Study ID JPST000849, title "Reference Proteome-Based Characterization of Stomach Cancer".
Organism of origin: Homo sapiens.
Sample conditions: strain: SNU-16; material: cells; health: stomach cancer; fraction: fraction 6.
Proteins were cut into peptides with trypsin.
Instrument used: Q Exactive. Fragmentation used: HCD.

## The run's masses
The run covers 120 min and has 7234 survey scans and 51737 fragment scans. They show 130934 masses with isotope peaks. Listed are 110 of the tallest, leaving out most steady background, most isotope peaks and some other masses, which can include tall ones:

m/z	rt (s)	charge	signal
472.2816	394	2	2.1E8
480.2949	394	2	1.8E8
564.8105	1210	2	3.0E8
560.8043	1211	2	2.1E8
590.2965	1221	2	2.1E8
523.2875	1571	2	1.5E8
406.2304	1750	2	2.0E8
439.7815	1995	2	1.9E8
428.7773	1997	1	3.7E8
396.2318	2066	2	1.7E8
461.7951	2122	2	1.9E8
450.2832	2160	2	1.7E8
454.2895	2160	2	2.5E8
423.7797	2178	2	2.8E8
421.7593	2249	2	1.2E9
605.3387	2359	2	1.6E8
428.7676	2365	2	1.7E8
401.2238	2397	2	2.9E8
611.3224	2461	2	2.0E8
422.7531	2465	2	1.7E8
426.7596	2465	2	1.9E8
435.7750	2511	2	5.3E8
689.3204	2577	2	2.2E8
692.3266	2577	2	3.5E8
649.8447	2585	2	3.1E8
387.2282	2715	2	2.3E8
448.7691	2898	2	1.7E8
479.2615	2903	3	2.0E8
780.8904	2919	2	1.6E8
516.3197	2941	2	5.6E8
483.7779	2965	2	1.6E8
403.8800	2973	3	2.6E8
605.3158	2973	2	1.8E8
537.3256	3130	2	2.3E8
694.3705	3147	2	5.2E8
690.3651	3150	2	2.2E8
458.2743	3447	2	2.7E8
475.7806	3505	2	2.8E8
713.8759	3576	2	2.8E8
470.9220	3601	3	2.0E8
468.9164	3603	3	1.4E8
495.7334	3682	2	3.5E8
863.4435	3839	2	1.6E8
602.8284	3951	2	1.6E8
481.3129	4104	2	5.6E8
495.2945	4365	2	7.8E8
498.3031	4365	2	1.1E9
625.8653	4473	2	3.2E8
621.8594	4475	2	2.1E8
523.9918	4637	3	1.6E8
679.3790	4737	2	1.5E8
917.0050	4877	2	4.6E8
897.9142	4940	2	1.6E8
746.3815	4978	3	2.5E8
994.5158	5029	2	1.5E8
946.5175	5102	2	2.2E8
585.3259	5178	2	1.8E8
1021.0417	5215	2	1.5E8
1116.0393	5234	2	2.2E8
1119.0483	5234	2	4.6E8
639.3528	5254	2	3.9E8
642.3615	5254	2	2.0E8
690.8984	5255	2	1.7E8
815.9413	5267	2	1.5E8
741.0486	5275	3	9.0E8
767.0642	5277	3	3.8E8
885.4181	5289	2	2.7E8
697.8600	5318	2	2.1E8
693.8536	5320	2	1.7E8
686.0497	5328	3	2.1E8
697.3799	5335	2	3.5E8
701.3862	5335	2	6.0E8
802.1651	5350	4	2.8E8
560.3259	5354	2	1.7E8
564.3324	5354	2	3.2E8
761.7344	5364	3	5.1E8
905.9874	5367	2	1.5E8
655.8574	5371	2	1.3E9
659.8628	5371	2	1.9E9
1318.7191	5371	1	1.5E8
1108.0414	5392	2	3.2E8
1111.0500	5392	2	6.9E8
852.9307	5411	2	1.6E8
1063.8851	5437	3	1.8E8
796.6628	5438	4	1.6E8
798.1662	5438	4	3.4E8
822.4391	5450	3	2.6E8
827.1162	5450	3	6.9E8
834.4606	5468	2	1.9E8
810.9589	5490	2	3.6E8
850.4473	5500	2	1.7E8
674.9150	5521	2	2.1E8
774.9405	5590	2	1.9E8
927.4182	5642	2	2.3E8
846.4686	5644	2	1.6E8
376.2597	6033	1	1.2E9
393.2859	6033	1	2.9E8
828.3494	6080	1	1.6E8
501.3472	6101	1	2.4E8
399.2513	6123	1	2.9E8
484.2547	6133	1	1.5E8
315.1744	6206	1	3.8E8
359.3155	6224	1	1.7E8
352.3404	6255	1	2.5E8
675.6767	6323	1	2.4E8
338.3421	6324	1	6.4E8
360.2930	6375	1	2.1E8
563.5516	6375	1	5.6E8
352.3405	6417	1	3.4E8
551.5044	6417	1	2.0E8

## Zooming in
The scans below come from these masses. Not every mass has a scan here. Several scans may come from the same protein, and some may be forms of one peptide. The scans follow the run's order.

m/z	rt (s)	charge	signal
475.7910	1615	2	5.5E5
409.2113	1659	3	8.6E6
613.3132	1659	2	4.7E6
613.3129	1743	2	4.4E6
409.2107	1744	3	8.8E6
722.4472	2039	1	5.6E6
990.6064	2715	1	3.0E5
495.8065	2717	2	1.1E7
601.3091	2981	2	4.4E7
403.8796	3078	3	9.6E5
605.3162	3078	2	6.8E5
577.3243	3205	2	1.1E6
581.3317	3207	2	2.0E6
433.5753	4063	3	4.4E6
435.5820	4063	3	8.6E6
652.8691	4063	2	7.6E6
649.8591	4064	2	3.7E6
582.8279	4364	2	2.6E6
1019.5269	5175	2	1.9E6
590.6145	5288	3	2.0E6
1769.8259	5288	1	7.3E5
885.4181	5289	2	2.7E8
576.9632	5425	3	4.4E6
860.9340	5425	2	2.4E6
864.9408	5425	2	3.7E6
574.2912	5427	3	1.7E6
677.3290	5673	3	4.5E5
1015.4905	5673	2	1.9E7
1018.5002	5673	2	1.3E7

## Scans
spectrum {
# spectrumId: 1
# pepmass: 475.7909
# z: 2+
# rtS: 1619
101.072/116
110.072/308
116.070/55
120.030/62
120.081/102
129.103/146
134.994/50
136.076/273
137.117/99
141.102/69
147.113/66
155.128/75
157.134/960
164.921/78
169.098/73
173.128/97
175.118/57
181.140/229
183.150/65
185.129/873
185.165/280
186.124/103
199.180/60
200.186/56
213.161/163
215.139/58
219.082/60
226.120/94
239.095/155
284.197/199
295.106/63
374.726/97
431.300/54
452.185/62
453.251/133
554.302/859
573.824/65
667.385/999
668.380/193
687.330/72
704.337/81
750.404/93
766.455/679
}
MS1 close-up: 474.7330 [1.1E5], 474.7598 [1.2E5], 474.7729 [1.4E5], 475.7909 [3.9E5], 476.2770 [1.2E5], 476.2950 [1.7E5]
Suggested sequence: ALVITNSAR(+6.02) - confident
Protein: Multidrug resistance-associated protein 1 (ABCC1, P33527)
Annotation: {"a2+": 157.134, "y1+": 181.140, "b2+": 185.129, "internal LV-CO": 185.165, "internal LV": 213.161, "internal IT": 215.139, "b3+": 284.197, "y7-H2O++": 374.726, "y4+": 453.251, "y5+": 554.302, "y6+": 667.385, "y7+": 766.455}

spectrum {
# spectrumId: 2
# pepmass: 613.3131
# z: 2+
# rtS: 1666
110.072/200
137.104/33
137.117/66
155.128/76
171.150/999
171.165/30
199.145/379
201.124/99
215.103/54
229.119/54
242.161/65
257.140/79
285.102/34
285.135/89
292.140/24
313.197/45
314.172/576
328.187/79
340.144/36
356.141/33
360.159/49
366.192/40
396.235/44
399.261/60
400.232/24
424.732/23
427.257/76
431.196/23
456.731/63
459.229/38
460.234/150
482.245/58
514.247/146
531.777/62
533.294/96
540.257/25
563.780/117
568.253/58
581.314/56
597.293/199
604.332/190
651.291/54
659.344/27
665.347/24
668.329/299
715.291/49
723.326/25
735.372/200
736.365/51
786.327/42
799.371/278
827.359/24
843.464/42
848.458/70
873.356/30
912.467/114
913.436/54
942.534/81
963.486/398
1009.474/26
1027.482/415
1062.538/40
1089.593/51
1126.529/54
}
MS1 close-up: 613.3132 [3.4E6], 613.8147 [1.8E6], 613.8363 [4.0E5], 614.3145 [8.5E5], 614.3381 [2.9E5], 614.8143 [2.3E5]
Suggested sequence: VVDLMAHM(+15.99)ASK(+8.01) - confident
Protein: Glyceraldehyde-3-phosphate dehydrogenase (GAPDH, P04406)
Annotation: {"imm H": 110.072, "y1-H2O+": 137.117, "y1+": 155.128, "a2+": 171.150, "b2+": 199.145, "internal DL-CO": 201.124, "internal VD": 215.103, "internal DL": 229.119, "y2+": 242.161, "internal HM(+15.99)": 285.102, "y3+": 313.197, "b3+": 314.172, "internal VDL": 328.187, "internal MAH": 340.144, "internal AHM(+15.99)": 356.141, "internal DLM": 360.159, "y4-CH4SO+": 396.235, "a4+": 399.261, "y8-CH4SO++": 424.732, "b4+": 427.257, "internal DLMA": 431.196, "y8++": 456.731, "internal VDLM": 459.229, "y4+": 460.234, "y9-CH4SO++": 482.245, "y9++": 514.247, "y10-CH4SO++": 531.777, "y5-CH4SO+": 533.294, "y10++": 563.780, "precursor-CH4SO++": 581.314, "y5+": 597.293, "y6-CH4SO+": 604.332, "y6+": 668.329, "y7-CH4SO+": 735.372, "y7+": 799.371, "y8-CH4SO+": 848.458, "b8+": 913.436, "y9-CH4SO+": 963.486, "y9-H2O+": 1009.474, "y9+": 1027.482}

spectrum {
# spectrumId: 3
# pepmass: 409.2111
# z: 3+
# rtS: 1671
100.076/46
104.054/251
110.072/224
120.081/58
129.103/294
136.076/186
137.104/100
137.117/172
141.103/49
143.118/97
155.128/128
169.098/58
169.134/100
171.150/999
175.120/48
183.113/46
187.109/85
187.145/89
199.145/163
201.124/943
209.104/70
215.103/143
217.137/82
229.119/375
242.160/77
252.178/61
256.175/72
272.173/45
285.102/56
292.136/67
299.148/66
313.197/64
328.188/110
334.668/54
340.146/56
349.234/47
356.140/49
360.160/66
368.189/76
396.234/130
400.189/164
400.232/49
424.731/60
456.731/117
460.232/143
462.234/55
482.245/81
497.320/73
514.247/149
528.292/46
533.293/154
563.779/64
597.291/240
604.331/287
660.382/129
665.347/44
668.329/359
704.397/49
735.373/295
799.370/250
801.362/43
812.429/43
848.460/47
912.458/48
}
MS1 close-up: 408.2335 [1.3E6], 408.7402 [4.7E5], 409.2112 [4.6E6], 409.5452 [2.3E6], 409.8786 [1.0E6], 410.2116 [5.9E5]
The same neutral mass as scan 2, at another charge and at about the same time. The peaks in common include scan 2's y3+, y4+, y5+, y6+, y7+, y8++, y9++ and y10++.
Suggested sequence: VVDLMAHM(+15.99)ASK(+8.01) - confident
Protein: Glyceraldehyde-3-phosphate dehydrogenase (GAPDH, P04406)
Annotation: {"imm M": 104.054, "imm H": 110.072, "y1-H2O+": 137.117, "y1+": 155.128, "a2+": 171.150, "internal VD-CO": 187.109, "b2+": 199.145, "internal DL-CO": 201.124, "internal AH": 209.104, "internal VD": 215.103, "internal DL": 229.119, "y2+": 242.160, "internal HM(+15.99)": 285.102, "y5++": 299.148, "y3+": 313.197, "internal VDL": 328.188, "y6++": 334.668, "internal MAH": 340.146, "internal AHM(+15.99)": 356.140, "internal DLM": 360.160, "y7-CH4SO++": 368.189, "y4-CH4SO+": 396.234, "y7++": 400.189, "y8-CH4SO++": 424.731, "y8++": 456.731, "y4+": 460.232, "y9-CH4SO++": 482.245, "y9++": 514.247, "y5-CH4SO+": 533.293, "y10++": 563.779, "y5+": 597.291, "y6-CH4SO+": 604.331, "y6+": 668.329, "y7-CH4SO+": 735.373, "y7+": 799.370, "y8-CH4SO+": 848.460, "y8+": 912.458}

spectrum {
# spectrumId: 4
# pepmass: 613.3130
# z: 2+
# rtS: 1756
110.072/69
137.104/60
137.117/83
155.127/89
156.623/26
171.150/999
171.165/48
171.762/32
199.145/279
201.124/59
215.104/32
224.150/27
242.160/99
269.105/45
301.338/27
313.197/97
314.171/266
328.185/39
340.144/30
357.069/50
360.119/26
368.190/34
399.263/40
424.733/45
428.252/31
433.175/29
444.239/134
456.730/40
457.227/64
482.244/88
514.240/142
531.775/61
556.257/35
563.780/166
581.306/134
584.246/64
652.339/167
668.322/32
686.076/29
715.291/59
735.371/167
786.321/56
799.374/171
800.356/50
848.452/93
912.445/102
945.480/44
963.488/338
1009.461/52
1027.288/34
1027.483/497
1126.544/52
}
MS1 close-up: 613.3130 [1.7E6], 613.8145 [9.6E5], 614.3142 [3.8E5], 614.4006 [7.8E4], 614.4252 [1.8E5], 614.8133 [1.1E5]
The same neutral mass as scan 3, at another charge. A modification may sit on another residue here, which would move the fragments between the two sites. The peaks in common include scan 3's y1+, y2+, y3+, y7+, y8+, y8++, y9++ and y10++.
Suggested sequence: VVDLM(+15.99)AHMASK(+8.01) - confident
Protein: Glyceraldehyde-3-phosphate dehydrogenase (GAPDH, P04406)
Annotation: {"imm H": 110.072, "y1-H2O+": 137.117, "y1+": 155.127, "a2+": 171.150, "b2+": 199.145, "internal VD": 215.104, "y2-H2O+": 224.150, "y2+": 242.160, "internal HM": 269.105, "y3+": 313.197, "b3+": 314.171, "internal VDL": 328.185, "internal AHM": 340.144, "y8-CH4SO++": 424.733, "y4+": 444.239, "y8++": 456.730, "y9-CH4SO++": 482.244, "y9++": 514.240, "y10++": 563.780, "y5+": 581.306, "y6+": 652.339, "y7-CH4SO+": 735.371, "y7+": 799.374, "y8-CH4SO+": 848.452, "y8+": 912.445, "y9-CH4SO+": 963.488, "y9-H2O+": 1009.461, "y9+": 1027.483, "y10+": 1126.544}

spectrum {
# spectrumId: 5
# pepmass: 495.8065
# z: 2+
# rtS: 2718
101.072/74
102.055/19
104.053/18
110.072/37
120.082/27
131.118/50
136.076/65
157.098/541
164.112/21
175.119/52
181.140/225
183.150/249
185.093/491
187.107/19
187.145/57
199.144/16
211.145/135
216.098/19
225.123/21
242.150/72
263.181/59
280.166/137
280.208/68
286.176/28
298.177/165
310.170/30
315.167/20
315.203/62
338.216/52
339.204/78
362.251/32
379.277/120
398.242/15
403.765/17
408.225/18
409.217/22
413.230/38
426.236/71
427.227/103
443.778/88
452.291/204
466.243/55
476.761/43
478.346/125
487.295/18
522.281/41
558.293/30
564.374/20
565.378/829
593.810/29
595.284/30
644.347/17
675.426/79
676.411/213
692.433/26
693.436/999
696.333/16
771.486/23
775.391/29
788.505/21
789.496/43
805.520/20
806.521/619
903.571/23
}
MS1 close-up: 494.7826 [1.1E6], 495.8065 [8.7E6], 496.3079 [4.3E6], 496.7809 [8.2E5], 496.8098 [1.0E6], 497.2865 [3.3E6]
Suggested sequence: SPLQSVVVR(+6.02) - confident
Protein: Thyroid hormone receptor-associated protein 3 (THRAP3, Q9Y2W1)
Annotation: {"imm Q": 101.072, "a2+": 157.098, "y1-NH3+": 164.112, "y1+": 181.140, "internal PL-CO": 183.150, "b2+": 185.093, "internal SV": 187.107, "internal VV": 199.144, "internal PL": 211.145, "internal QS": 216.098, "internal LQ": 242.150, "y2-NH3+": 263.181, "b3-H2O+": 280.166, "y2+": 280.208, "internal SVV": 286.176, "b3+": 298.177, "internal QSV": 315.167, "y6-H2O++": 338.216, "internal PLQ": 339.204, "y3-NH3+": 362.251, "y3+": 379.277, "a4+": 398.242, "y7++": 403.765, "b4-H2O+": 408.225, "b4+": 426.236, "y8-NH3++": 443.778, "y8++": 452.291, "y4+": 478.346, "precursor-NH3++": 487.295, "y5+": 565.378, "y6-H2O+": 675.426, "y6-NH3+": 676.411, "y6+": 693.436, "y7-H2O+": 788.505, "y7-NH3+": 789.496, "y7+": 806.521, "y8+": 903.571}

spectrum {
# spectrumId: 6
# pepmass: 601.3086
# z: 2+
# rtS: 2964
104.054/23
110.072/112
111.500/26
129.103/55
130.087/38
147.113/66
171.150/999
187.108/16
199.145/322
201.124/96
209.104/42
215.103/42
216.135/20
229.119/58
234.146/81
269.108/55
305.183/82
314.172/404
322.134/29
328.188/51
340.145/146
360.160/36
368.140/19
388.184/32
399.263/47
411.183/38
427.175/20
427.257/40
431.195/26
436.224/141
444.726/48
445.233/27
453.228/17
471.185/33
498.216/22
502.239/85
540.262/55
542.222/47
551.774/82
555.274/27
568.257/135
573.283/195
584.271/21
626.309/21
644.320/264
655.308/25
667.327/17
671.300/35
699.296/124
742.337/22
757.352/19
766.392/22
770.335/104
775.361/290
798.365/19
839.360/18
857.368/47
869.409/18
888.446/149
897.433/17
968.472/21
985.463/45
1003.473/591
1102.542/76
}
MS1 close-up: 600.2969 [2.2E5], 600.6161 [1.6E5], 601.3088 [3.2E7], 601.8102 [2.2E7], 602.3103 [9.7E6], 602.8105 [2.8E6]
Relative to scan 4, this peptide measures about 24.01 Da lighter. Shared peaks include scan 4's b2+ and b3+. Moved by the same mass, divided by the ion's charge: that scan's y7+ to 775.361, y8+ to 888.446, y8++ to 444.726, y9+ to 1003.473, y9++ to 502.239.
Suggested sequence: VVDLMAHMASK - confident
Protein: Glyceraldehyde-3-phosphate dehydrogenase (GAPDH, P04406)
Annotation: {"imm M": 104.054, "imm H": 110.072, "y1-H2O+": 129.103, "y1-NH3+": 130.087, "y1+": 147.113, "a2+": 171.150, "internal VD-CO": 187.108, "b2+": 199.145, "internal DL-CO": 201.124, "internal AH": 209.104, "internal VD": 215.103, "y2-H2O+": 216.135, "internal DL": 229.119, "y2+": 234.146, "internal HM": 269.108, "y3+": 305.183, "b3+": 314.172, "internal VDL": 328.188, "internal MAH": 340.145, "internal DLM": 360.160, "y7++": 388.184, "a4+": 399.263, "internal AHMA": 411.183, "internal HMAS": 427.175, "b4+": 427.257, "internal DLMA": 431.195, "y4+": 436.224, "y8++": 444.726, "internal LMAH": 453.228, "internal MAHM": 471.185, "y9++": 502.239, "y10++": 551.774, "y5-H2O+": 555.274, "y5+": 573.283, "y6-H2O+": 626.309, "y6+": 644.320, "y7-H2O+": 757.352, "b7+": 766.392, "y7+": 775.361, "y8+": 888.446, "b8+": 897.433, "b9+": 968.472, "y9-H2O+": 985.463, "y9+": 1003.473, "y10+": 1102.542}

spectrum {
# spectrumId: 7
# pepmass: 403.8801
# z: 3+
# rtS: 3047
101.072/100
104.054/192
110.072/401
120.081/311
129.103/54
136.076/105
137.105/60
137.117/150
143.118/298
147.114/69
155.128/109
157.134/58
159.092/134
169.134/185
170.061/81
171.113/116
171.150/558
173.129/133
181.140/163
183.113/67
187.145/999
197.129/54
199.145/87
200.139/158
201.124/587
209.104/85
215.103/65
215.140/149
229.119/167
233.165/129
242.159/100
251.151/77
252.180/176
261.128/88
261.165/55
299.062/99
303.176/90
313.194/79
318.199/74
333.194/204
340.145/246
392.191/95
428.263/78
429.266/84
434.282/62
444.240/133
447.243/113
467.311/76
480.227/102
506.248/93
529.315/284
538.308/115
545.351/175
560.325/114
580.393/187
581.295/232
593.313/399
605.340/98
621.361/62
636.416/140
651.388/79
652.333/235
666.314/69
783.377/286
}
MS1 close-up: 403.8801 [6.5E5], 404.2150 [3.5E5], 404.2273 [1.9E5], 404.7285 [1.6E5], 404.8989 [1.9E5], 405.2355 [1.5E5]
Compared with scan 6, the neutral mass is about 8.02 Da heavier. Recurring here: that scan's b2+. Shifted by that mass: that scan's y1+ to 155.128, y2+ to 242.159, y3+ to 313.194, y4+ to 444.240, y5+ to 581.295.
Suggested sequence: VVDLMAHMASK(+8.01) - confident
Protein: Glyceraldehyde-3-phosphate dehydrogenase (GAPDH, P04406)
Annotation: {"imm M": 104.054, "imm H": 110.072, "y1-H2O+": 137.117, "y1+": 155.128, "a2+": 171.150, "b2+": 199.145, "y2+": 242.159, "y3+": 313.194, "internal MAH": 340.145, "y7++": 392.191, "y4+": 444.240, "y9++": 506.248, "y5+": 581.295, "y6+": 652.333, "y7+": 783.377}

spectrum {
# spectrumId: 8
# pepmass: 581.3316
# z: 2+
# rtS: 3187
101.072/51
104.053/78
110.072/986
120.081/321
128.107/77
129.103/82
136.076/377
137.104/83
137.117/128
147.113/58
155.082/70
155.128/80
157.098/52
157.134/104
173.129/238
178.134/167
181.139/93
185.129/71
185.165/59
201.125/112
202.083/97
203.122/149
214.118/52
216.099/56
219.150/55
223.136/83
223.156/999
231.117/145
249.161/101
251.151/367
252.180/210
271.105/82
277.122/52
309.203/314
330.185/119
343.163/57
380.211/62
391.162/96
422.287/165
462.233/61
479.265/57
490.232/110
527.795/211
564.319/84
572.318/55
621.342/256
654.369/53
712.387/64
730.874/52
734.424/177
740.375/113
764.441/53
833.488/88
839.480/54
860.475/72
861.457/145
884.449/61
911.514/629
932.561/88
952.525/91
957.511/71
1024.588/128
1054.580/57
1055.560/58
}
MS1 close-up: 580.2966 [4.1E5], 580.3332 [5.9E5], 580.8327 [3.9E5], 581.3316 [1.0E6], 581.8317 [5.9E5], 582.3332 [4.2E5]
Suggested sequence: HIFENVIGPK(+8.01) - confident
Protein: Multidrug resistance-associated protein 1 (ABCC1, P33527)
Annotation: {"imm H": 110.072, "imm F": 120.081, "y1-H2O+": 137.117, "internal GP": 155.082, "y1+": 155.128, "internal NV": 214.118, "a2+": 223.156, "b2+": 251.151, "y2+": 252.180, "internal FE": 277.122, "y3+": 309.203, "internal ENV": 343.163, "b3-H2O+": 380.211, "internal FEN": 391.162, "y4+": 422.287, "internal FENV": 490.232, "b6+": 740.375, "y7+": 764.441, "y8+": 911.514, "y9+": 1024.588}

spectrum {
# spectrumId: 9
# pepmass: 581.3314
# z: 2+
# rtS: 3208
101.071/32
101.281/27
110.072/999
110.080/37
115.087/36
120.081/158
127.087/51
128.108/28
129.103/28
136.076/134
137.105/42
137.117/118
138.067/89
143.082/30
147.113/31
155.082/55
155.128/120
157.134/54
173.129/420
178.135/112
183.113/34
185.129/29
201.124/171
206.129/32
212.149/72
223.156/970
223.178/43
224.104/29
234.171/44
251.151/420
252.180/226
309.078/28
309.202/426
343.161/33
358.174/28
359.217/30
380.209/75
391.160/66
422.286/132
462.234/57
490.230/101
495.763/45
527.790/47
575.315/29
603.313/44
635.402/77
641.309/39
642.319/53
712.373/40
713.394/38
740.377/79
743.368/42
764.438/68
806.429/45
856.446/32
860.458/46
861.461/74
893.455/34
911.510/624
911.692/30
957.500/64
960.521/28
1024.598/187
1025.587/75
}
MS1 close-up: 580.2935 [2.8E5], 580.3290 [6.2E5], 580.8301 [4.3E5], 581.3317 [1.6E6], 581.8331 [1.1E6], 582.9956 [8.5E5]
The same precursor as scan 8 and at about the same time. The peaks in common include scan 8's b6+, y1+, y2+, y3+, y4+, y7+, y8+ and y9+.
Suggested sequence: HIFENVIGPK(+8.01) - confident
Protein: Multidrug resistance-associated protein 1 (ABCC1, P33527)
Annotation: {"imm H": 110.072, "imm F": 120.081, "internal GP-CO": 127.087, "y1-H2O+": 137.117, "internal GP": 155.082, "y1+": 155.128, "a2+": 223.156, "y2-H2O+": 234.171, "b2+": 251.151, "y2+": 252.180, "y3+": 309.202, "internal ENV": 343.161, "b3-H2O+": 380.209, "internal FEN": 391.160, "y4+": 422.286, "internal FENV": 490.230, "b9-NH3++": 495.763, "y6+": 635.402, "b5+": 641.309, "b6+": 740.377, "y7+": 764.438, "b8-NH3+": 893.455, "y8+": 911.510, "y9+": 1024.598}

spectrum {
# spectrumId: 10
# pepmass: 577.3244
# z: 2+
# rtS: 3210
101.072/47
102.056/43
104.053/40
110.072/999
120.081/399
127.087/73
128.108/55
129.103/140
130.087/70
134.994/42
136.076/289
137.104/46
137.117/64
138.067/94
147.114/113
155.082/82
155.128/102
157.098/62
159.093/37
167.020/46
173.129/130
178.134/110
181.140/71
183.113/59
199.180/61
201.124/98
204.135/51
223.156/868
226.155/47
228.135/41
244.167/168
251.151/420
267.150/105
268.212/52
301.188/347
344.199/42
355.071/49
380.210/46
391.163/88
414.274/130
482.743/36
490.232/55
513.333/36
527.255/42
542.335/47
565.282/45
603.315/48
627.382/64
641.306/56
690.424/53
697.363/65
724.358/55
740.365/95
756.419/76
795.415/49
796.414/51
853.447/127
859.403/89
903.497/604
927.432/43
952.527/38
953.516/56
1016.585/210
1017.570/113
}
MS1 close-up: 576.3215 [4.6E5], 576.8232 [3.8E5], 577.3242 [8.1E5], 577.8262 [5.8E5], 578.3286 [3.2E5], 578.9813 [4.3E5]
Relative to scan 9, the neutral mass is about 8.01 Da lighter. The peaks in common include scan 9's b2+, b5+ and b6+. Moved by the same mass: that scan's y1+ to 147.114, y2+ to 244.167, y3+ to 301.188, y4+ to 414.274, y6+ to 627.382.
Suggested sequence: HIFENVIGPK - confident
Protein: Multidrug resistance-associated protein 1 (ABCC1, P33527)
Annotation: {"imm E": 102.056, "imm H": 110.072, "imm F": 120.081, "internal GP-CO": 127.087, "y1-H2O+": 129.103, "y1-NH3+": 130.087, "y1+": 147.114, "internal GP": 155.082, "a2+": 223.156, "y2-H2O+": 226.155, "y2+": 244.167, "b2+": 251.151, "y3+": 301.188, "b3-H2O+": 380.210, "internal FEN": 391.163, "y4+": 414.274, "internal FENV": 490.232, "y5+": 513.333, "b4+": 527.255, "y6+": 627.382, "b5+": 641.306, "b6+": 740.365, "y7+": 756.419, "b7+": 853.447, "y8+": 903.497, "y9+": 1016.585}

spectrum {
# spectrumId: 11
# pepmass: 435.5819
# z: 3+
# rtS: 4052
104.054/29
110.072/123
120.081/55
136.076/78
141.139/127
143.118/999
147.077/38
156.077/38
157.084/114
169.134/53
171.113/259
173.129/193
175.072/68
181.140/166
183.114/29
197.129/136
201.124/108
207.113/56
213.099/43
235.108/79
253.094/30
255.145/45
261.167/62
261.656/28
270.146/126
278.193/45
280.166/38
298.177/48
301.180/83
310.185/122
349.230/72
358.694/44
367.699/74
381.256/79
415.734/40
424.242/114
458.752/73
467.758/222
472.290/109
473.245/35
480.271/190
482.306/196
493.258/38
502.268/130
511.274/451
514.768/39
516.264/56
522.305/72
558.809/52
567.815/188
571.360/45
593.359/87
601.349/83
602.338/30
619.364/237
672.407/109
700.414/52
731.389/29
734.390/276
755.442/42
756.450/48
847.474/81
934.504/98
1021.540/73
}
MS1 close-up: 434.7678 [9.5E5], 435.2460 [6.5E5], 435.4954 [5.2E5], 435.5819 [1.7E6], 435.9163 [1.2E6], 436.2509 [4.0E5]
Suggested sequence: GLLSSLDHTSIR(+6.02) - confident
Protein: Cytochrome c1, heme protein, mitochondrial (CYC1, P08574)
Annotation: {"imm H": 110.072, "a2+": 143.118, "internal SS-CO": 147.077, "b2+": 171.113, "internal LS-CO": 173.129, "internal SS": 175.072, "y1+": 181.140, "internal LS-H2O": 183.114, "internal LS": 201.124, "internal DH": 253.094, "y5-H2O++": 301.180, "y5++": 310.185, "y6-H2O++": 358.694, "y6++": 367.699, "y3+": 381.256, "y7++": 424.242, "y8-H2O++": 458.752, "y8++": 467.758, "y4+": 482.306, "y9-H2O++": 502.268, "y9++": 511.274, "y10-H2O++": 558.809, "y10++": 567.815, "y5-H2O+": 601.349, "y5-NH3+": 602.338, "y5+": 619.364, "y6+": 734.390, "y7+": 847.474, "y8+": 934.504, "y9+": 1021.540}

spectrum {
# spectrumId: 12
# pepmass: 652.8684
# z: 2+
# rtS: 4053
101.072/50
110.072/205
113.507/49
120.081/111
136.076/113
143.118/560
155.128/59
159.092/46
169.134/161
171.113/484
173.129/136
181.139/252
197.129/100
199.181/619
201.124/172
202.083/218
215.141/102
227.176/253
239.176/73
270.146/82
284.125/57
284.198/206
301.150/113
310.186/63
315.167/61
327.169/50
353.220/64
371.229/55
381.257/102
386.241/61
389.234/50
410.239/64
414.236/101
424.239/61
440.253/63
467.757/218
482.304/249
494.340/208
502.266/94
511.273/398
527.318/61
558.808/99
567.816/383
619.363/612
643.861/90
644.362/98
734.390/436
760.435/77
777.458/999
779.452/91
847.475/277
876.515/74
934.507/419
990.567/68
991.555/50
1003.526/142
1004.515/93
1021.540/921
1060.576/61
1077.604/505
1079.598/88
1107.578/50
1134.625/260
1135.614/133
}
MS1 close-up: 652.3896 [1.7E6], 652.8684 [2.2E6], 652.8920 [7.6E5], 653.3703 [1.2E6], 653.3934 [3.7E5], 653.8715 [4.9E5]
Same neutral mass as scan 11, in a different charge state and at about the same time. Recurring here: that scan's y6+, y7+, y7++, y8+, y8++, y9+, y9++ and y10++.
Suggested sequence: GLLSSLDHTSIR(+6.02) - confident
Protein: Cytochrome c1, heme protein, mitochondrial (CYC1, P08574)
Annotation: {"imm H": 110.072, "a2+": 143.118, "b2+": 171.113, "internal LS-CO": 173.129, "y1+": 181.139, "internal LL-CO": 199.181, "internal LS": 201.124, "internal LL": 227.176, "b3+": 284.198, "b4-H2O+": 353.220, "b4+": 371.229, "y3+": 381.257, "y7++": 424.239, "b5-H2O+": 440.253, "y8++": 467.757, "y4+": 482.304, "y9-H2O++": 502.266, "y9++": 511.273, "y10-H2O++": 558.808, "y10++": 567.816, "y5+": 619.363, "precursor-H2O++": 643.861, "precursor-H2O++ isotope": 644.362, "y6+": 734.390, "y7+": 847.475, "y8+": 934.507, "y9-H2O+": 1003.526, "y9-NH3+": 1004.515, "y9+": 1021.540, "y10+": 1134.625}

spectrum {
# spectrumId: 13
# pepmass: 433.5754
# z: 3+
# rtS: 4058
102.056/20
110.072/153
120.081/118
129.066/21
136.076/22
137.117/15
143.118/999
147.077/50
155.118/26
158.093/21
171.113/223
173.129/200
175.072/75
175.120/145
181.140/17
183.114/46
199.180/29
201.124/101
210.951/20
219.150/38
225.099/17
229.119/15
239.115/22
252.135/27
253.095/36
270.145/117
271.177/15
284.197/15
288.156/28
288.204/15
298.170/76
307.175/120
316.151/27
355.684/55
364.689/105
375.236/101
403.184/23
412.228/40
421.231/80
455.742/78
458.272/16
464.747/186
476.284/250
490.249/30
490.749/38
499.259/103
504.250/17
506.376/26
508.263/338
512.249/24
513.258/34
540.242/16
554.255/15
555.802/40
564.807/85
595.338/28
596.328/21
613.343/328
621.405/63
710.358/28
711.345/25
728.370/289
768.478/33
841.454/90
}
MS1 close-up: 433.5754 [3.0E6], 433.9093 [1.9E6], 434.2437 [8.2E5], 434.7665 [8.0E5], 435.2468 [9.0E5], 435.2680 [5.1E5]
Relative to scan 12, the neutral mass is about 6.02 Da lighter. Recurring here: scan 12's b2+ and b3+. Moved by the same mass: scan 12's y1+ to 175.120, y3+ to 375.236, y4+ to 476.284, y5+ to 613.343, y6+ to 728.370.
Suggested sequence: GLLSSLDHTSIR - confident
Protein: Cytochrome c1, heme protein, mitochondrial (CYC1, P08574)
Annotation: {"imm H": 110.072, "a2+": 143.118, "internal SS-CO": 147.077, "y1-NH3+": 158.093, "b2+": 171.113, "internal LS-CO": 173.129, "internal SS": 175.072, "y1+": 175.120, "internal LS-H2O": 183.114, "internal LS": 201.124, "internal DH-CO": 225.099, "internal LD": 229.119, "internal HT": 239.115, "internal DH": 253.095, "internal LSS-H2O": 270.145, "y2-NH3+": 271.177, "b3+": 284.197, "internal LSS": 288.156, "y2+": 288.204, "y5-H2O++": 298.170, "y5++": 307.175, "internal SLD": 316.151, "y6-H2O++": 355.684, "y6++": 364.689, "y3+": 375.236, "internal SSLD": 403.184, "y7-H2O++": 412.228, "y7++": 421.231, "y8-H2O++": 455.742, "y4-H2O+": 458.272, "y8++": 464.747, "y4+": 476.284, "y9-H2O++": 499.259, "y9++": 508.263, "y10-H2O++": 555.802, "y10++": 564.807, "y5-H2O+": 595.338, "y5+": 613.343, "y6-H2O+": 710.358, "y6-NH3+": 711.345, "y6+": 728.370, "y7+": 841.454}

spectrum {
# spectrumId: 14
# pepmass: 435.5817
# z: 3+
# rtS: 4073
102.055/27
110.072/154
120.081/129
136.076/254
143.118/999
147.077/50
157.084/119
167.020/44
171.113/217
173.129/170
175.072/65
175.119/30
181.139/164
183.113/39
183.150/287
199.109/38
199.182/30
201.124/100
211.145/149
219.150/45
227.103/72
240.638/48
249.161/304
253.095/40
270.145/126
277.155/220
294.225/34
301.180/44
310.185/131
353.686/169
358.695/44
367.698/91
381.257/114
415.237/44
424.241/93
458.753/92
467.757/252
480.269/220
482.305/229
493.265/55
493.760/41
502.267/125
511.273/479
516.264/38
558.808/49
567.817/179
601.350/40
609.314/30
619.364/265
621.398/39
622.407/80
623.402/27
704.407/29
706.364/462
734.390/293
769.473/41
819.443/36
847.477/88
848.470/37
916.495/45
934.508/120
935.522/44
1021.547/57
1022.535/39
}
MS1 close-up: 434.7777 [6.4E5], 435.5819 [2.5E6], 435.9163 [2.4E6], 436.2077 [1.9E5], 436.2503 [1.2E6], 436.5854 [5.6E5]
The same precursor as scan 11 and at about the same time. The peaks in common include scan 11's y6++, y7+, y7++, y8+, y8++, y9+, y9++ and y10++.
Suggested sequence: GLLSSLDHTSIR(+6.02) - confident
Protein: Cytochrome c1, heme protein, mitochondrial (CYC1, P08574)
Annotation: {"imm H": 110.072, "a2+": 143.118, "internal SS-CO": 147.077, "b2+": 171.113, "internal LS-CO": 173.129, "internal SS": 175.072, "y1+": 181.139, "internal LS-H2O": 183.113, "internal LS": 201.124, "internal DH": 253.095, "y2+": 294.225, "y5-H2O++": 301.180, "y5++": 310.185, "y6-H2O++": 358.695, "y6++": 367.698, "y3+": 381.257, "y7-H2O++": 415.237, "y7++": 424.241, "y8-H2O++": 458.753, "y8++": 467.757, "y4+": 482.305, "y9-H2O++": 502.267, "y9++": 511.273, "y10-H2O++": 558.808, "y10++": 567.817, "y5-H2O+": 601.350, "y5+": 619.364, "y6+": 734.390, "y7+": 847.477, "y8-H2O+": 916.495, "y8+": 934.508, "y9+": 1021.547}

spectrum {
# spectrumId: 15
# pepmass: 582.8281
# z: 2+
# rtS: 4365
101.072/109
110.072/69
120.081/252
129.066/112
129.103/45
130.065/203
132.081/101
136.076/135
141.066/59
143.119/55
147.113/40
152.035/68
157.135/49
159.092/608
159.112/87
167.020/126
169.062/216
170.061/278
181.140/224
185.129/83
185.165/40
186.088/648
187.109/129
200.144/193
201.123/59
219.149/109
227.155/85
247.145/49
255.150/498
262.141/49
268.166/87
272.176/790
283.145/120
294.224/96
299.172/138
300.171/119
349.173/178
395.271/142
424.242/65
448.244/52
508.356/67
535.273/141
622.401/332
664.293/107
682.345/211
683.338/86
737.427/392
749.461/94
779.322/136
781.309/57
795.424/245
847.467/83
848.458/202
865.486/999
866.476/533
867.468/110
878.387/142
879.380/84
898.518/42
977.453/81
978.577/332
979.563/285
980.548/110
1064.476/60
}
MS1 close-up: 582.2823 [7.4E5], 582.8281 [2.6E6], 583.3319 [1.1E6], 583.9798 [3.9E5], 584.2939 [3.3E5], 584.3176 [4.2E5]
Suggested sequence: WLQDNLTLR(+6.02) - confident
Protein: DNA repair protein RAD50 (RAD50, Q92878)
Annotation: {"imm Q": 101.072, "imm W": 159.092, "y1+": 181.140, "a2+": 272.176, "y2+": 294.224, "b2+": 300.171, "y3+": 395.271, "y7-H2O++": 424.242, "y4+": 508.356, "y5+": 622.401, "y6+": 737.427, "y7-NH3+": 848.458, "y7+": 865.486, "y8+": 978.577}

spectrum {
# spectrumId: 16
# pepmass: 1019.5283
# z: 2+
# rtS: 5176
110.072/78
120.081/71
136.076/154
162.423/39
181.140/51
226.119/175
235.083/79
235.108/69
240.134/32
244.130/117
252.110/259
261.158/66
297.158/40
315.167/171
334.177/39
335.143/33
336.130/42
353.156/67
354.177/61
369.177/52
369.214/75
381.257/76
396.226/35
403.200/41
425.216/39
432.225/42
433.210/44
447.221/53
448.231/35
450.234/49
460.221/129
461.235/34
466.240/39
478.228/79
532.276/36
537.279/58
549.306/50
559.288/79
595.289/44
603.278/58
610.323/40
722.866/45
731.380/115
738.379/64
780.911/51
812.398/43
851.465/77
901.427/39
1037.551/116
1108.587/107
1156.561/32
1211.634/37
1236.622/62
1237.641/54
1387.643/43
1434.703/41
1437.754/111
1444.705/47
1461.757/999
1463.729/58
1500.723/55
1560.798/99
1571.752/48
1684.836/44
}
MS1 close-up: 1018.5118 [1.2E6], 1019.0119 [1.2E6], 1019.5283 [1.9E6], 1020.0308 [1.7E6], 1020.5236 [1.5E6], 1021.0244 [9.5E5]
Suggested sequence: GSVAYVPQQAWIQNDSLR(+6.02) - confident
Protein: Multidrug resistance-associated protein 1 (ABCC1, P33527)
Annotation: {"imm Y": 136.076, "y1+": 181.140, "b3-H2O+": 226.119, "internal AY": 235.108, "b3+": 244.130, "b4-H2O+": 297.158, "b4+": 315.167, "internal VAY": 334.177, "internal PQQ": 354.177, "y3+": 381.257, "internal PQQA": 425.216, "a5+": 450.234, "b5-H2O+": 460.221, "b5+": 478.228, "b6-H2O+": 559.288, "y5+": 610.323, "y12-NH3++": 722.866, "y12++": 731.380, "y6+": 738.379, "y13++": 780.911, "y7+": 851.465, "y8+": 1037.551, "y9+": 1108.587, "y10+": 1236.622, "y12-NH3+": 1444.705, "y12+": 1461.757, "y13+": 1560.798}

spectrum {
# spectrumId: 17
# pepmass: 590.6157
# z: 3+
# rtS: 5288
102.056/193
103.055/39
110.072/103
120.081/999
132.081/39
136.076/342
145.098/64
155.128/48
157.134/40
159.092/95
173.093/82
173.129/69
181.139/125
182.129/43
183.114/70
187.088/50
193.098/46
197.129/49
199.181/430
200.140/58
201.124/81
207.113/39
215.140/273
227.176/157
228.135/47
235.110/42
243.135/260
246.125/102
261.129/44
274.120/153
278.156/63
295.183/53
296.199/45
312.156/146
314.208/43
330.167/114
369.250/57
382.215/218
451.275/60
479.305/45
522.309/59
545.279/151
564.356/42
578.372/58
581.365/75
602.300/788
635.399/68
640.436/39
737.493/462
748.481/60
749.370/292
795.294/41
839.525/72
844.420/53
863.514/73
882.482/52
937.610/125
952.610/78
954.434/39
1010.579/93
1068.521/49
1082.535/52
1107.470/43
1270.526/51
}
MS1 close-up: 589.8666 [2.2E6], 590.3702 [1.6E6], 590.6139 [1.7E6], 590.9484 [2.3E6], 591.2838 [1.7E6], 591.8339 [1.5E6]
Suggested sequence: LISWYDNEFGYSNR(+6.02) - confident
Protein: Glyceraldehyde-3-phosphate dehydrogenase (GAPDH, P04406)
Annotation: {"imm E": 102.056, "imm F": 120.081, "imm Y": 136.076, "imm W": 159.092, "internal IS-CO": 173.129, "y1+": 181.139, "internal IS-H2O": 183.114, "a2+": 199.181, "internal IS": 201.124, "b2+": 227.176, "internal SW-CO": 246.125, "internal SW": 274.120, "y2-NH3+": 278.156, "y2+": 295.183, "b3-H2O+": 296.199, "b3+": 314.208, "y3+": 382.215, "y4+": 545.279, "y5+": 602.300, "y6+": 749.370}

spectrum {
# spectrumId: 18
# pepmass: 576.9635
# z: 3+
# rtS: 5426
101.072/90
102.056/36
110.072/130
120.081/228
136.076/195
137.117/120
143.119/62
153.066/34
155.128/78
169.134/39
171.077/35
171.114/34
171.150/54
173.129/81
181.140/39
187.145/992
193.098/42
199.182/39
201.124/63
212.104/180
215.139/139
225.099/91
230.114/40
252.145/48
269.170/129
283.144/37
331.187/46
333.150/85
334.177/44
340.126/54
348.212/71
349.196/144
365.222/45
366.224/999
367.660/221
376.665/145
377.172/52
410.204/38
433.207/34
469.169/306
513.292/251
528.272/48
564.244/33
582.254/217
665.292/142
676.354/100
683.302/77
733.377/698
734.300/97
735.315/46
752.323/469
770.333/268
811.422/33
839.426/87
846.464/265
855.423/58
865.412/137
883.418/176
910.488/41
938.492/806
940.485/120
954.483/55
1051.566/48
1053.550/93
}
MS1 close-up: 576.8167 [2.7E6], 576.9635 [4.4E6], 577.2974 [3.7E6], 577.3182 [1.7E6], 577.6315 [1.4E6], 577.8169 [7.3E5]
Suggested sequence: HSDELTSLLGYFPNK(+8.01) - confident
Protein: DNA repair protein RAD50 (RAD50, Q92878)
Annotation: {"imm E": 102.056, "imm H": 110.072, "imm F": 120.081, "imm Y": 136.076, "y1-H2O+": 137.117, "internal LG-CO": 143.119, "y1+": 155.128, "internal LG": 171.114, "internal SL-CO": 173.129, "internal LT-CO": 187.145, "internal SL": 201.124, "internal PN": 212.104, "internal LT": 215.139, "b2+": 225.099, "y2-NH3+": 252.145, "y2+": 269.170, "b6-H2O++": 333.150, "internal LGY": 334.177, "b3+": 340.126, "y3-H2O+": 348.212, "y3-NH3+": 349.196, "y3+": 366.224, "b7-H2O++": 376.665, "b8-H2O++": 433.207, "b4+": 469.169, "y4+": 513.292, "b5-H2O+": 564.244, "b5+": 582.254, "b6-H2O+": 665.292, "y5+": 676.354, "b6+": 683.302, "y6+": 733.377, "b7-H2O+": 752.323, "b7+": 770.333, "y7+": 846.464, "a8+": 855.423, "b8-H2O+": 865.412, "b8+": 883.418}

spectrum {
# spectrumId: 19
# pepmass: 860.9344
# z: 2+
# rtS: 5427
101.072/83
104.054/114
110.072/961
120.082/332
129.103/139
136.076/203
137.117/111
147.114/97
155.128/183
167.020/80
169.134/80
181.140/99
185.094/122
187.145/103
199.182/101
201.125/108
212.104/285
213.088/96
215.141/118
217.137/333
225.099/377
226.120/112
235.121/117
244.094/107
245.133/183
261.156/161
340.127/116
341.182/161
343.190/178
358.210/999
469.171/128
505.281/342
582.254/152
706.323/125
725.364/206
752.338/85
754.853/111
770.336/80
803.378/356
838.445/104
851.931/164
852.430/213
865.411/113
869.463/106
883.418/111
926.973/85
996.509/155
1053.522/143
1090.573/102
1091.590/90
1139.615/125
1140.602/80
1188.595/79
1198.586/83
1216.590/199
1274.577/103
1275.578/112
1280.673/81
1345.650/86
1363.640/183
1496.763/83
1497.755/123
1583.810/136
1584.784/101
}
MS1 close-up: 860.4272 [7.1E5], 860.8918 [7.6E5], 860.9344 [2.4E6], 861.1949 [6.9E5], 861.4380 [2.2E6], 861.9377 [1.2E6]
Relative to scan 18, this peptide measures about 8.01 Da lighter. Shared peaks include scan 18's b2+, b3+, b4+, b5+, b7+ and b8+. Moved by the same mass: that scan's y1+ to 147.114, y2+ to 261.156, y3+ to 358.210, y4+ to 505.281, y6+ to 725.364.
Suggested sequence: HSDELTSLLGYFPNK - confident
Protein: DNA repair protein RAD50 (RAD50, Q92878)
Annotation: {"imm H": 110.072, "imm F": 120.082, "y1-H2O+": 129.103, "imm Y": 136.076, "y1+": 147.114, "internal LT-CO": 187.145, "internal SL": 201.125, "internal PN": 212.104, "internal LT": 215.141, "b2+": 225.099, "y2+": 261.156, "b3+": 340.127, "y3-NH3+": 341.182, "y3+": 358.210, "b4+": 469.171, "y4+": 505.281, "b5+": 582.254, "y6+": 725.364, "b7+": 770.336, "y7+": 838.445, "precursor-H2O++": 851.931, "precursor-NH3++": 852.430, "b8-H2O+": 865.411, "b8+": 883.418, "b9+": 996.509, "b10+": 1053.522, "y10+": 1139.615, "a11+": 1188.595, "b11-H2O+": 1198.586, "b11+": 1216.590, "b12-H2O+": 1345.650, "y13+": 1496.763, "y13+ isotope": 1497.755, "y14+": 1583.810}

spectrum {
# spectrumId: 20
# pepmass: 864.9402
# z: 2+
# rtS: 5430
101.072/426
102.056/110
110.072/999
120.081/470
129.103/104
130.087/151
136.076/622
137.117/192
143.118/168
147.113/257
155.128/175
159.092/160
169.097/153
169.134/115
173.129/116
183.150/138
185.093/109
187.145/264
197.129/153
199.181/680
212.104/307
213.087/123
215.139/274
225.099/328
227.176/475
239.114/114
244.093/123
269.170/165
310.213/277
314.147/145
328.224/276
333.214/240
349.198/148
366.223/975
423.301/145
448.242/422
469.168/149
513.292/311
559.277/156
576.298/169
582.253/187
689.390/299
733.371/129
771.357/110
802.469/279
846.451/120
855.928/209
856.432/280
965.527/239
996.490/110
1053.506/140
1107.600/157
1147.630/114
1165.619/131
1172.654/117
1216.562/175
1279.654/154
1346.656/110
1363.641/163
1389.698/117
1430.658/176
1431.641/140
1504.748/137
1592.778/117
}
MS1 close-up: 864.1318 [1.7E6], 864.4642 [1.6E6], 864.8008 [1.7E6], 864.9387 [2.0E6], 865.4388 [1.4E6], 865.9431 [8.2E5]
The same neutral mass as scan 18, in a different charge state and at about the same time. The peaks in common include that scan's b4+, b5+, y1+, y2+, y3+, y4+, y6+ and y7+.
Suggested sequence: HSDELTSLLGYFPNK(+8.01) - confident
Protein: DNA repair protein RAD50 (RAD50, Q92878)
Annotation: {"imm E": 102.056, "imm H": 110.072, "imm F": 120.081, "imm Y": 136.076, "y1-H2O+": 137.117, "y1+": 155.128, "internal LT-CO": 187.145, "internal LT-H2O": 197.129, "internal LL-CO": 199.181, "internal PN": 212.104, "internal LT": 215.139, "b2+": 225.099, "internal LL": 227.176, "y2+": 269.170, "y3-NH3+": 349.198, "y3+": 366.223, "b4+": 469.168, "y4+": 513.292, "b5+": 582.253, "y6+": 733.371, "y7+": 846.451, "precursor-H2O++": 855.928, "precursor-NH3++": 856.432, "b9+": 996.490, "b10+": 1053.506, "y10+": 1147.630, "b11+": 1216.562, "b12+": 1363.641, "y13+": 1504.748}

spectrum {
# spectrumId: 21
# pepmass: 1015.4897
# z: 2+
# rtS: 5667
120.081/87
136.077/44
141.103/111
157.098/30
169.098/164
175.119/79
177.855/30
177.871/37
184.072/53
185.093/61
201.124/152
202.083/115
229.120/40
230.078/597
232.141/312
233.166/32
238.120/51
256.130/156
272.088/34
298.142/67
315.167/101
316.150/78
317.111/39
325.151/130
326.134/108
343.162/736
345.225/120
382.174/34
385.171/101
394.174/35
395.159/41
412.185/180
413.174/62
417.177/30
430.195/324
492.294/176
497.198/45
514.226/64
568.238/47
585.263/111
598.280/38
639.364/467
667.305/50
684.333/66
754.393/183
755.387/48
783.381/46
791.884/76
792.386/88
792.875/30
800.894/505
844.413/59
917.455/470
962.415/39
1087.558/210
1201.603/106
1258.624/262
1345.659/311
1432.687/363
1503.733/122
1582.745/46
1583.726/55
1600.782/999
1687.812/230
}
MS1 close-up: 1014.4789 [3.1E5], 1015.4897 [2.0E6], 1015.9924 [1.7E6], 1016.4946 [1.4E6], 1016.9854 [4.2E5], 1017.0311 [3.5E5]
Suggested sequence: NDLSPASSGNAVYDFFIGR - confident
Protein: Delta(14)-sterol reductase LBR (LBR, Q14739)
Annotation: {"imm F": 120.081, "imm Y": 136.077, "internal PA-CO": 141.103, "internal SP-CO": 157.098, "internal PA": 169.098, "y1+": 175.119, "internal SP": 185.093, "internal LS": 201.124, "a2+": 202.083, "internal DL": 229.120, "b2+": 230.078, "y2+": 232.141, "internal SPA-H2O": 238.120, "internal SPA": 256.130, "internal DLS-H2O": 298.142, "a3+": 315.167, "internal DLS": 316.150, "b3-H2O+": 325.151, "b3-NH3+": 326.134, "b3+": 343.162, "y3+": 345.225, "b4-H2O+": 412.185, "b4+": 430.195, "y4+": 492.294, "internal PASSGN": 514.226, "b6+": 598.280, "y5+": 639.364, "b7-H2O+": 667.305, "y6+": 754.393, "y15-H2O++": 791.884, "y15-NH3++": 792.386, "y15++": 800.894, "y16++": 844.413, "y7+": 917.455, "y9+": 1087.558, "y10+": 1201.603, "y11+": 1258.624, "y12+": 1345.659, "y13+": 1432.687, "y14+": 1503.733, "y15+": 1600.782, "y16+": 1687.812}

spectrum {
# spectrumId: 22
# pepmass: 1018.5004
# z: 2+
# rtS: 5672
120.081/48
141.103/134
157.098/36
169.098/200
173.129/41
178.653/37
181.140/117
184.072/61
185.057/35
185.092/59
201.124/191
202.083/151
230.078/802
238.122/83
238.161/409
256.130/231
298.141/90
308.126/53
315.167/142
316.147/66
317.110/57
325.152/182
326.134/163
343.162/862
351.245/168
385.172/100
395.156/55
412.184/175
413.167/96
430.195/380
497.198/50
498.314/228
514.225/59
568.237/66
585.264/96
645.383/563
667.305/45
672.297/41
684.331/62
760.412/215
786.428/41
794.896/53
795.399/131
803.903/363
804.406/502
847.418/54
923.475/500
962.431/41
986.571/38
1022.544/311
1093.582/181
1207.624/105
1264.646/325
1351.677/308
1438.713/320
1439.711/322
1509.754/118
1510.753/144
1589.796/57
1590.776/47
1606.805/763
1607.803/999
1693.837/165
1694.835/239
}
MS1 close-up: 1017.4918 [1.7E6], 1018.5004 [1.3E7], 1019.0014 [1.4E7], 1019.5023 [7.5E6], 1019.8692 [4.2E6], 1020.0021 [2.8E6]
Against scan 21, this peptide measures about 6.02 Da heavier. Shared peaks include scan 21's b2+, b3+ and b4+. Moved by the same mass: scan 21's y1+ to 181.140, y2+ to 238.161, y3+ to 351.245, y4+ to 498.314, y5+ to 645.383.
Suggested sequence: NDLSPASSGNAVYDFFIGR(+6.02) - confident
Protein: Delta(14)-sterol reductase LBR (LBR, Q14739)
Annotation: {"imm F": 120.081, "internal PA-CO": 141.103, "internal SP-CO": 157.098, "internal PA": 169.098, "internal LS-CO": 173.129, "y1+": 181.140, "internal SP": 185.092, "internal LS": 201.124, "a2+": 202.083, "b2+": 230.078, "internal SPA-H2O": 238.122, "y2+": 238.161, "internal SPA": 256.130, "a3+": 315.167, "b3-H2O+": 325.152, "b3-NH3+": 326.134, "b3+": 343.162, "y3+": 351.245, "b4-H2O+": 412.184, "b4-NH3+": 413.167, "b4+": 430.195, "y4+": 498.314, "internal PASSGN": 514.225, "y5+": 645.383, "b7-H2O+": 667.305, "y6+": 760.412, "y15-H2O++": 794.896, "y15-NH3++": 795.399, "y15++": 803.903, "y15++ isotope": 804.406, "y16++": 847.418, "y7+": 923.475, "y8+": 1022.544, "y9+": 1093.582, "y10+": 1207.624, "y11+": 1264.646, "y12+": 1351.677, "y13+": 1438.713, "y13+ isotope": 1439.711, "y14+": 1509.754, "y14+ isotope": 1510.753, "y15+": 1606.805, "y15+ isotope": 1607.803, "y16+": 1693.837, "y16+ isotope": 1694.835}

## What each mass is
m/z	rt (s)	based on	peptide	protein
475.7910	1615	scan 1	ALVITNSAR(+6.02)	ABCC1
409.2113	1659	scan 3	VVDLMAHM(+15.99)ASK(+8.01)	GAPDH
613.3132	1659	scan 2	VVDLMAHM(+15.99)ASK(+8.01)	GAPDH
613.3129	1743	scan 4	VVDLM(+15.99)AHMASK(+8.01)	GAPDH
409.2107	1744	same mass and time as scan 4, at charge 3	VVDLM(+15.99)AHMASK(+8.01)	GAPDH
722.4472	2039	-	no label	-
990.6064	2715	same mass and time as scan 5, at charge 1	SPLQSVVVR(+6.02)	THRAP3
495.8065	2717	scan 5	SPLQSVVVR(+6.02)	THRAP3
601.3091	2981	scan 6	VVDLMAHMASK	GAPDH
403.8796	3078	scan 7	VVDLMAHMASK(+8.01)	GAPDH
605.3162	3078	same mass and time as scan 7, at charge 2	VVDLMAHMASK(+8.01)	GAPDH
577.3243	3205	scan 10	HIFENVIGPK	ABCC1
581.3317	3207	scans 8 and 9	HIFENVIGPK(+8.01)	ABCC1
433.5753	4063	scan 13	GLLSSLDHTSIR	CYC1
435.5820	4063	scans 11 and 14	GLLSSLDHTSIR(+6.02)	CYC1
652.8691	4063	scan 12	GLLSSLDHTSIR(+6.02)	CYC1
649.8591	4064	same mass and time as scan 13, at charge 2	GLLSSLDHTSIR	CYC1
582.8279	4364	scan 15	WLQDNLTLR(+6.02)	RAD50
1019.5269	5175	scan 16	GSVAYVPQQAWIQNDSLR(+6.02)	ABCC1
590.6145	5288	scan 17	LISWYDNEFGYSNR(+6.02)	GAPDH
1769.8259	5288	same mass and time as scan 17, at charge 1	LISWYDNEFGYSNR(+6.02)	GAPDH
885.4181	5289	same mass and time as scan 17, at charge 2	LISWYDNEFGYSNR(+6.02)	GAPDH
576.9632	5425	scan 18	HSDELTSLLGYFPNK(+8.01)	RAD50
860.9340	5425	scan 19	HSDELTSLLGYFPNK	RAD50
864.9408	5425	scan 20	HSDELTSLLGYFPNK(+8.01)	RAD50
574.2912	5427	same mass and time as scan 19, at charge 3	HSDELTSLLGYFPNK	RAD50
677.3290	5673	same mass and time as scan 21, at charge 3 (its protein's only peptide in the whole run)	NDLSPASSGNAVYDFFIGR	LBR (rests on one peptide)
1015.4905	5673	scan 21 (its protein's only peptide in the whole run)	NDLSPASSGNAVYDFFIGR	LBR (rests on one peptide)
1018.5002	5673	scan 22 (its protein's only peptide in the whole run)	NDLSPASSGNAVYDFFIGR(+6.02)	LBR (rests on one peptide)

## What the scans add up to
- Scans 1, 8, 9, 10 and 16: 3 peptides of Multidrug resistance-associated protein 1 (ABCC1, P33527). These scans cover residues 407-415, 706-723 and 805-814 of its 1531 residues.
- Scans 2, 3, 4, 6, 7 and 17: 2 peptides of Glyceraldehyde-3-phosphate dehydrogenase (GAPDH, P04406). These scans cover residues 310-334 of its 335 residues.
- Scans 15, 18, 19 and 20: 2 peptides of DNA repair protein RAD50 (RAD50, Q92878). These scans cover residues 559-573 and 1017-1025 of its 1312 residues.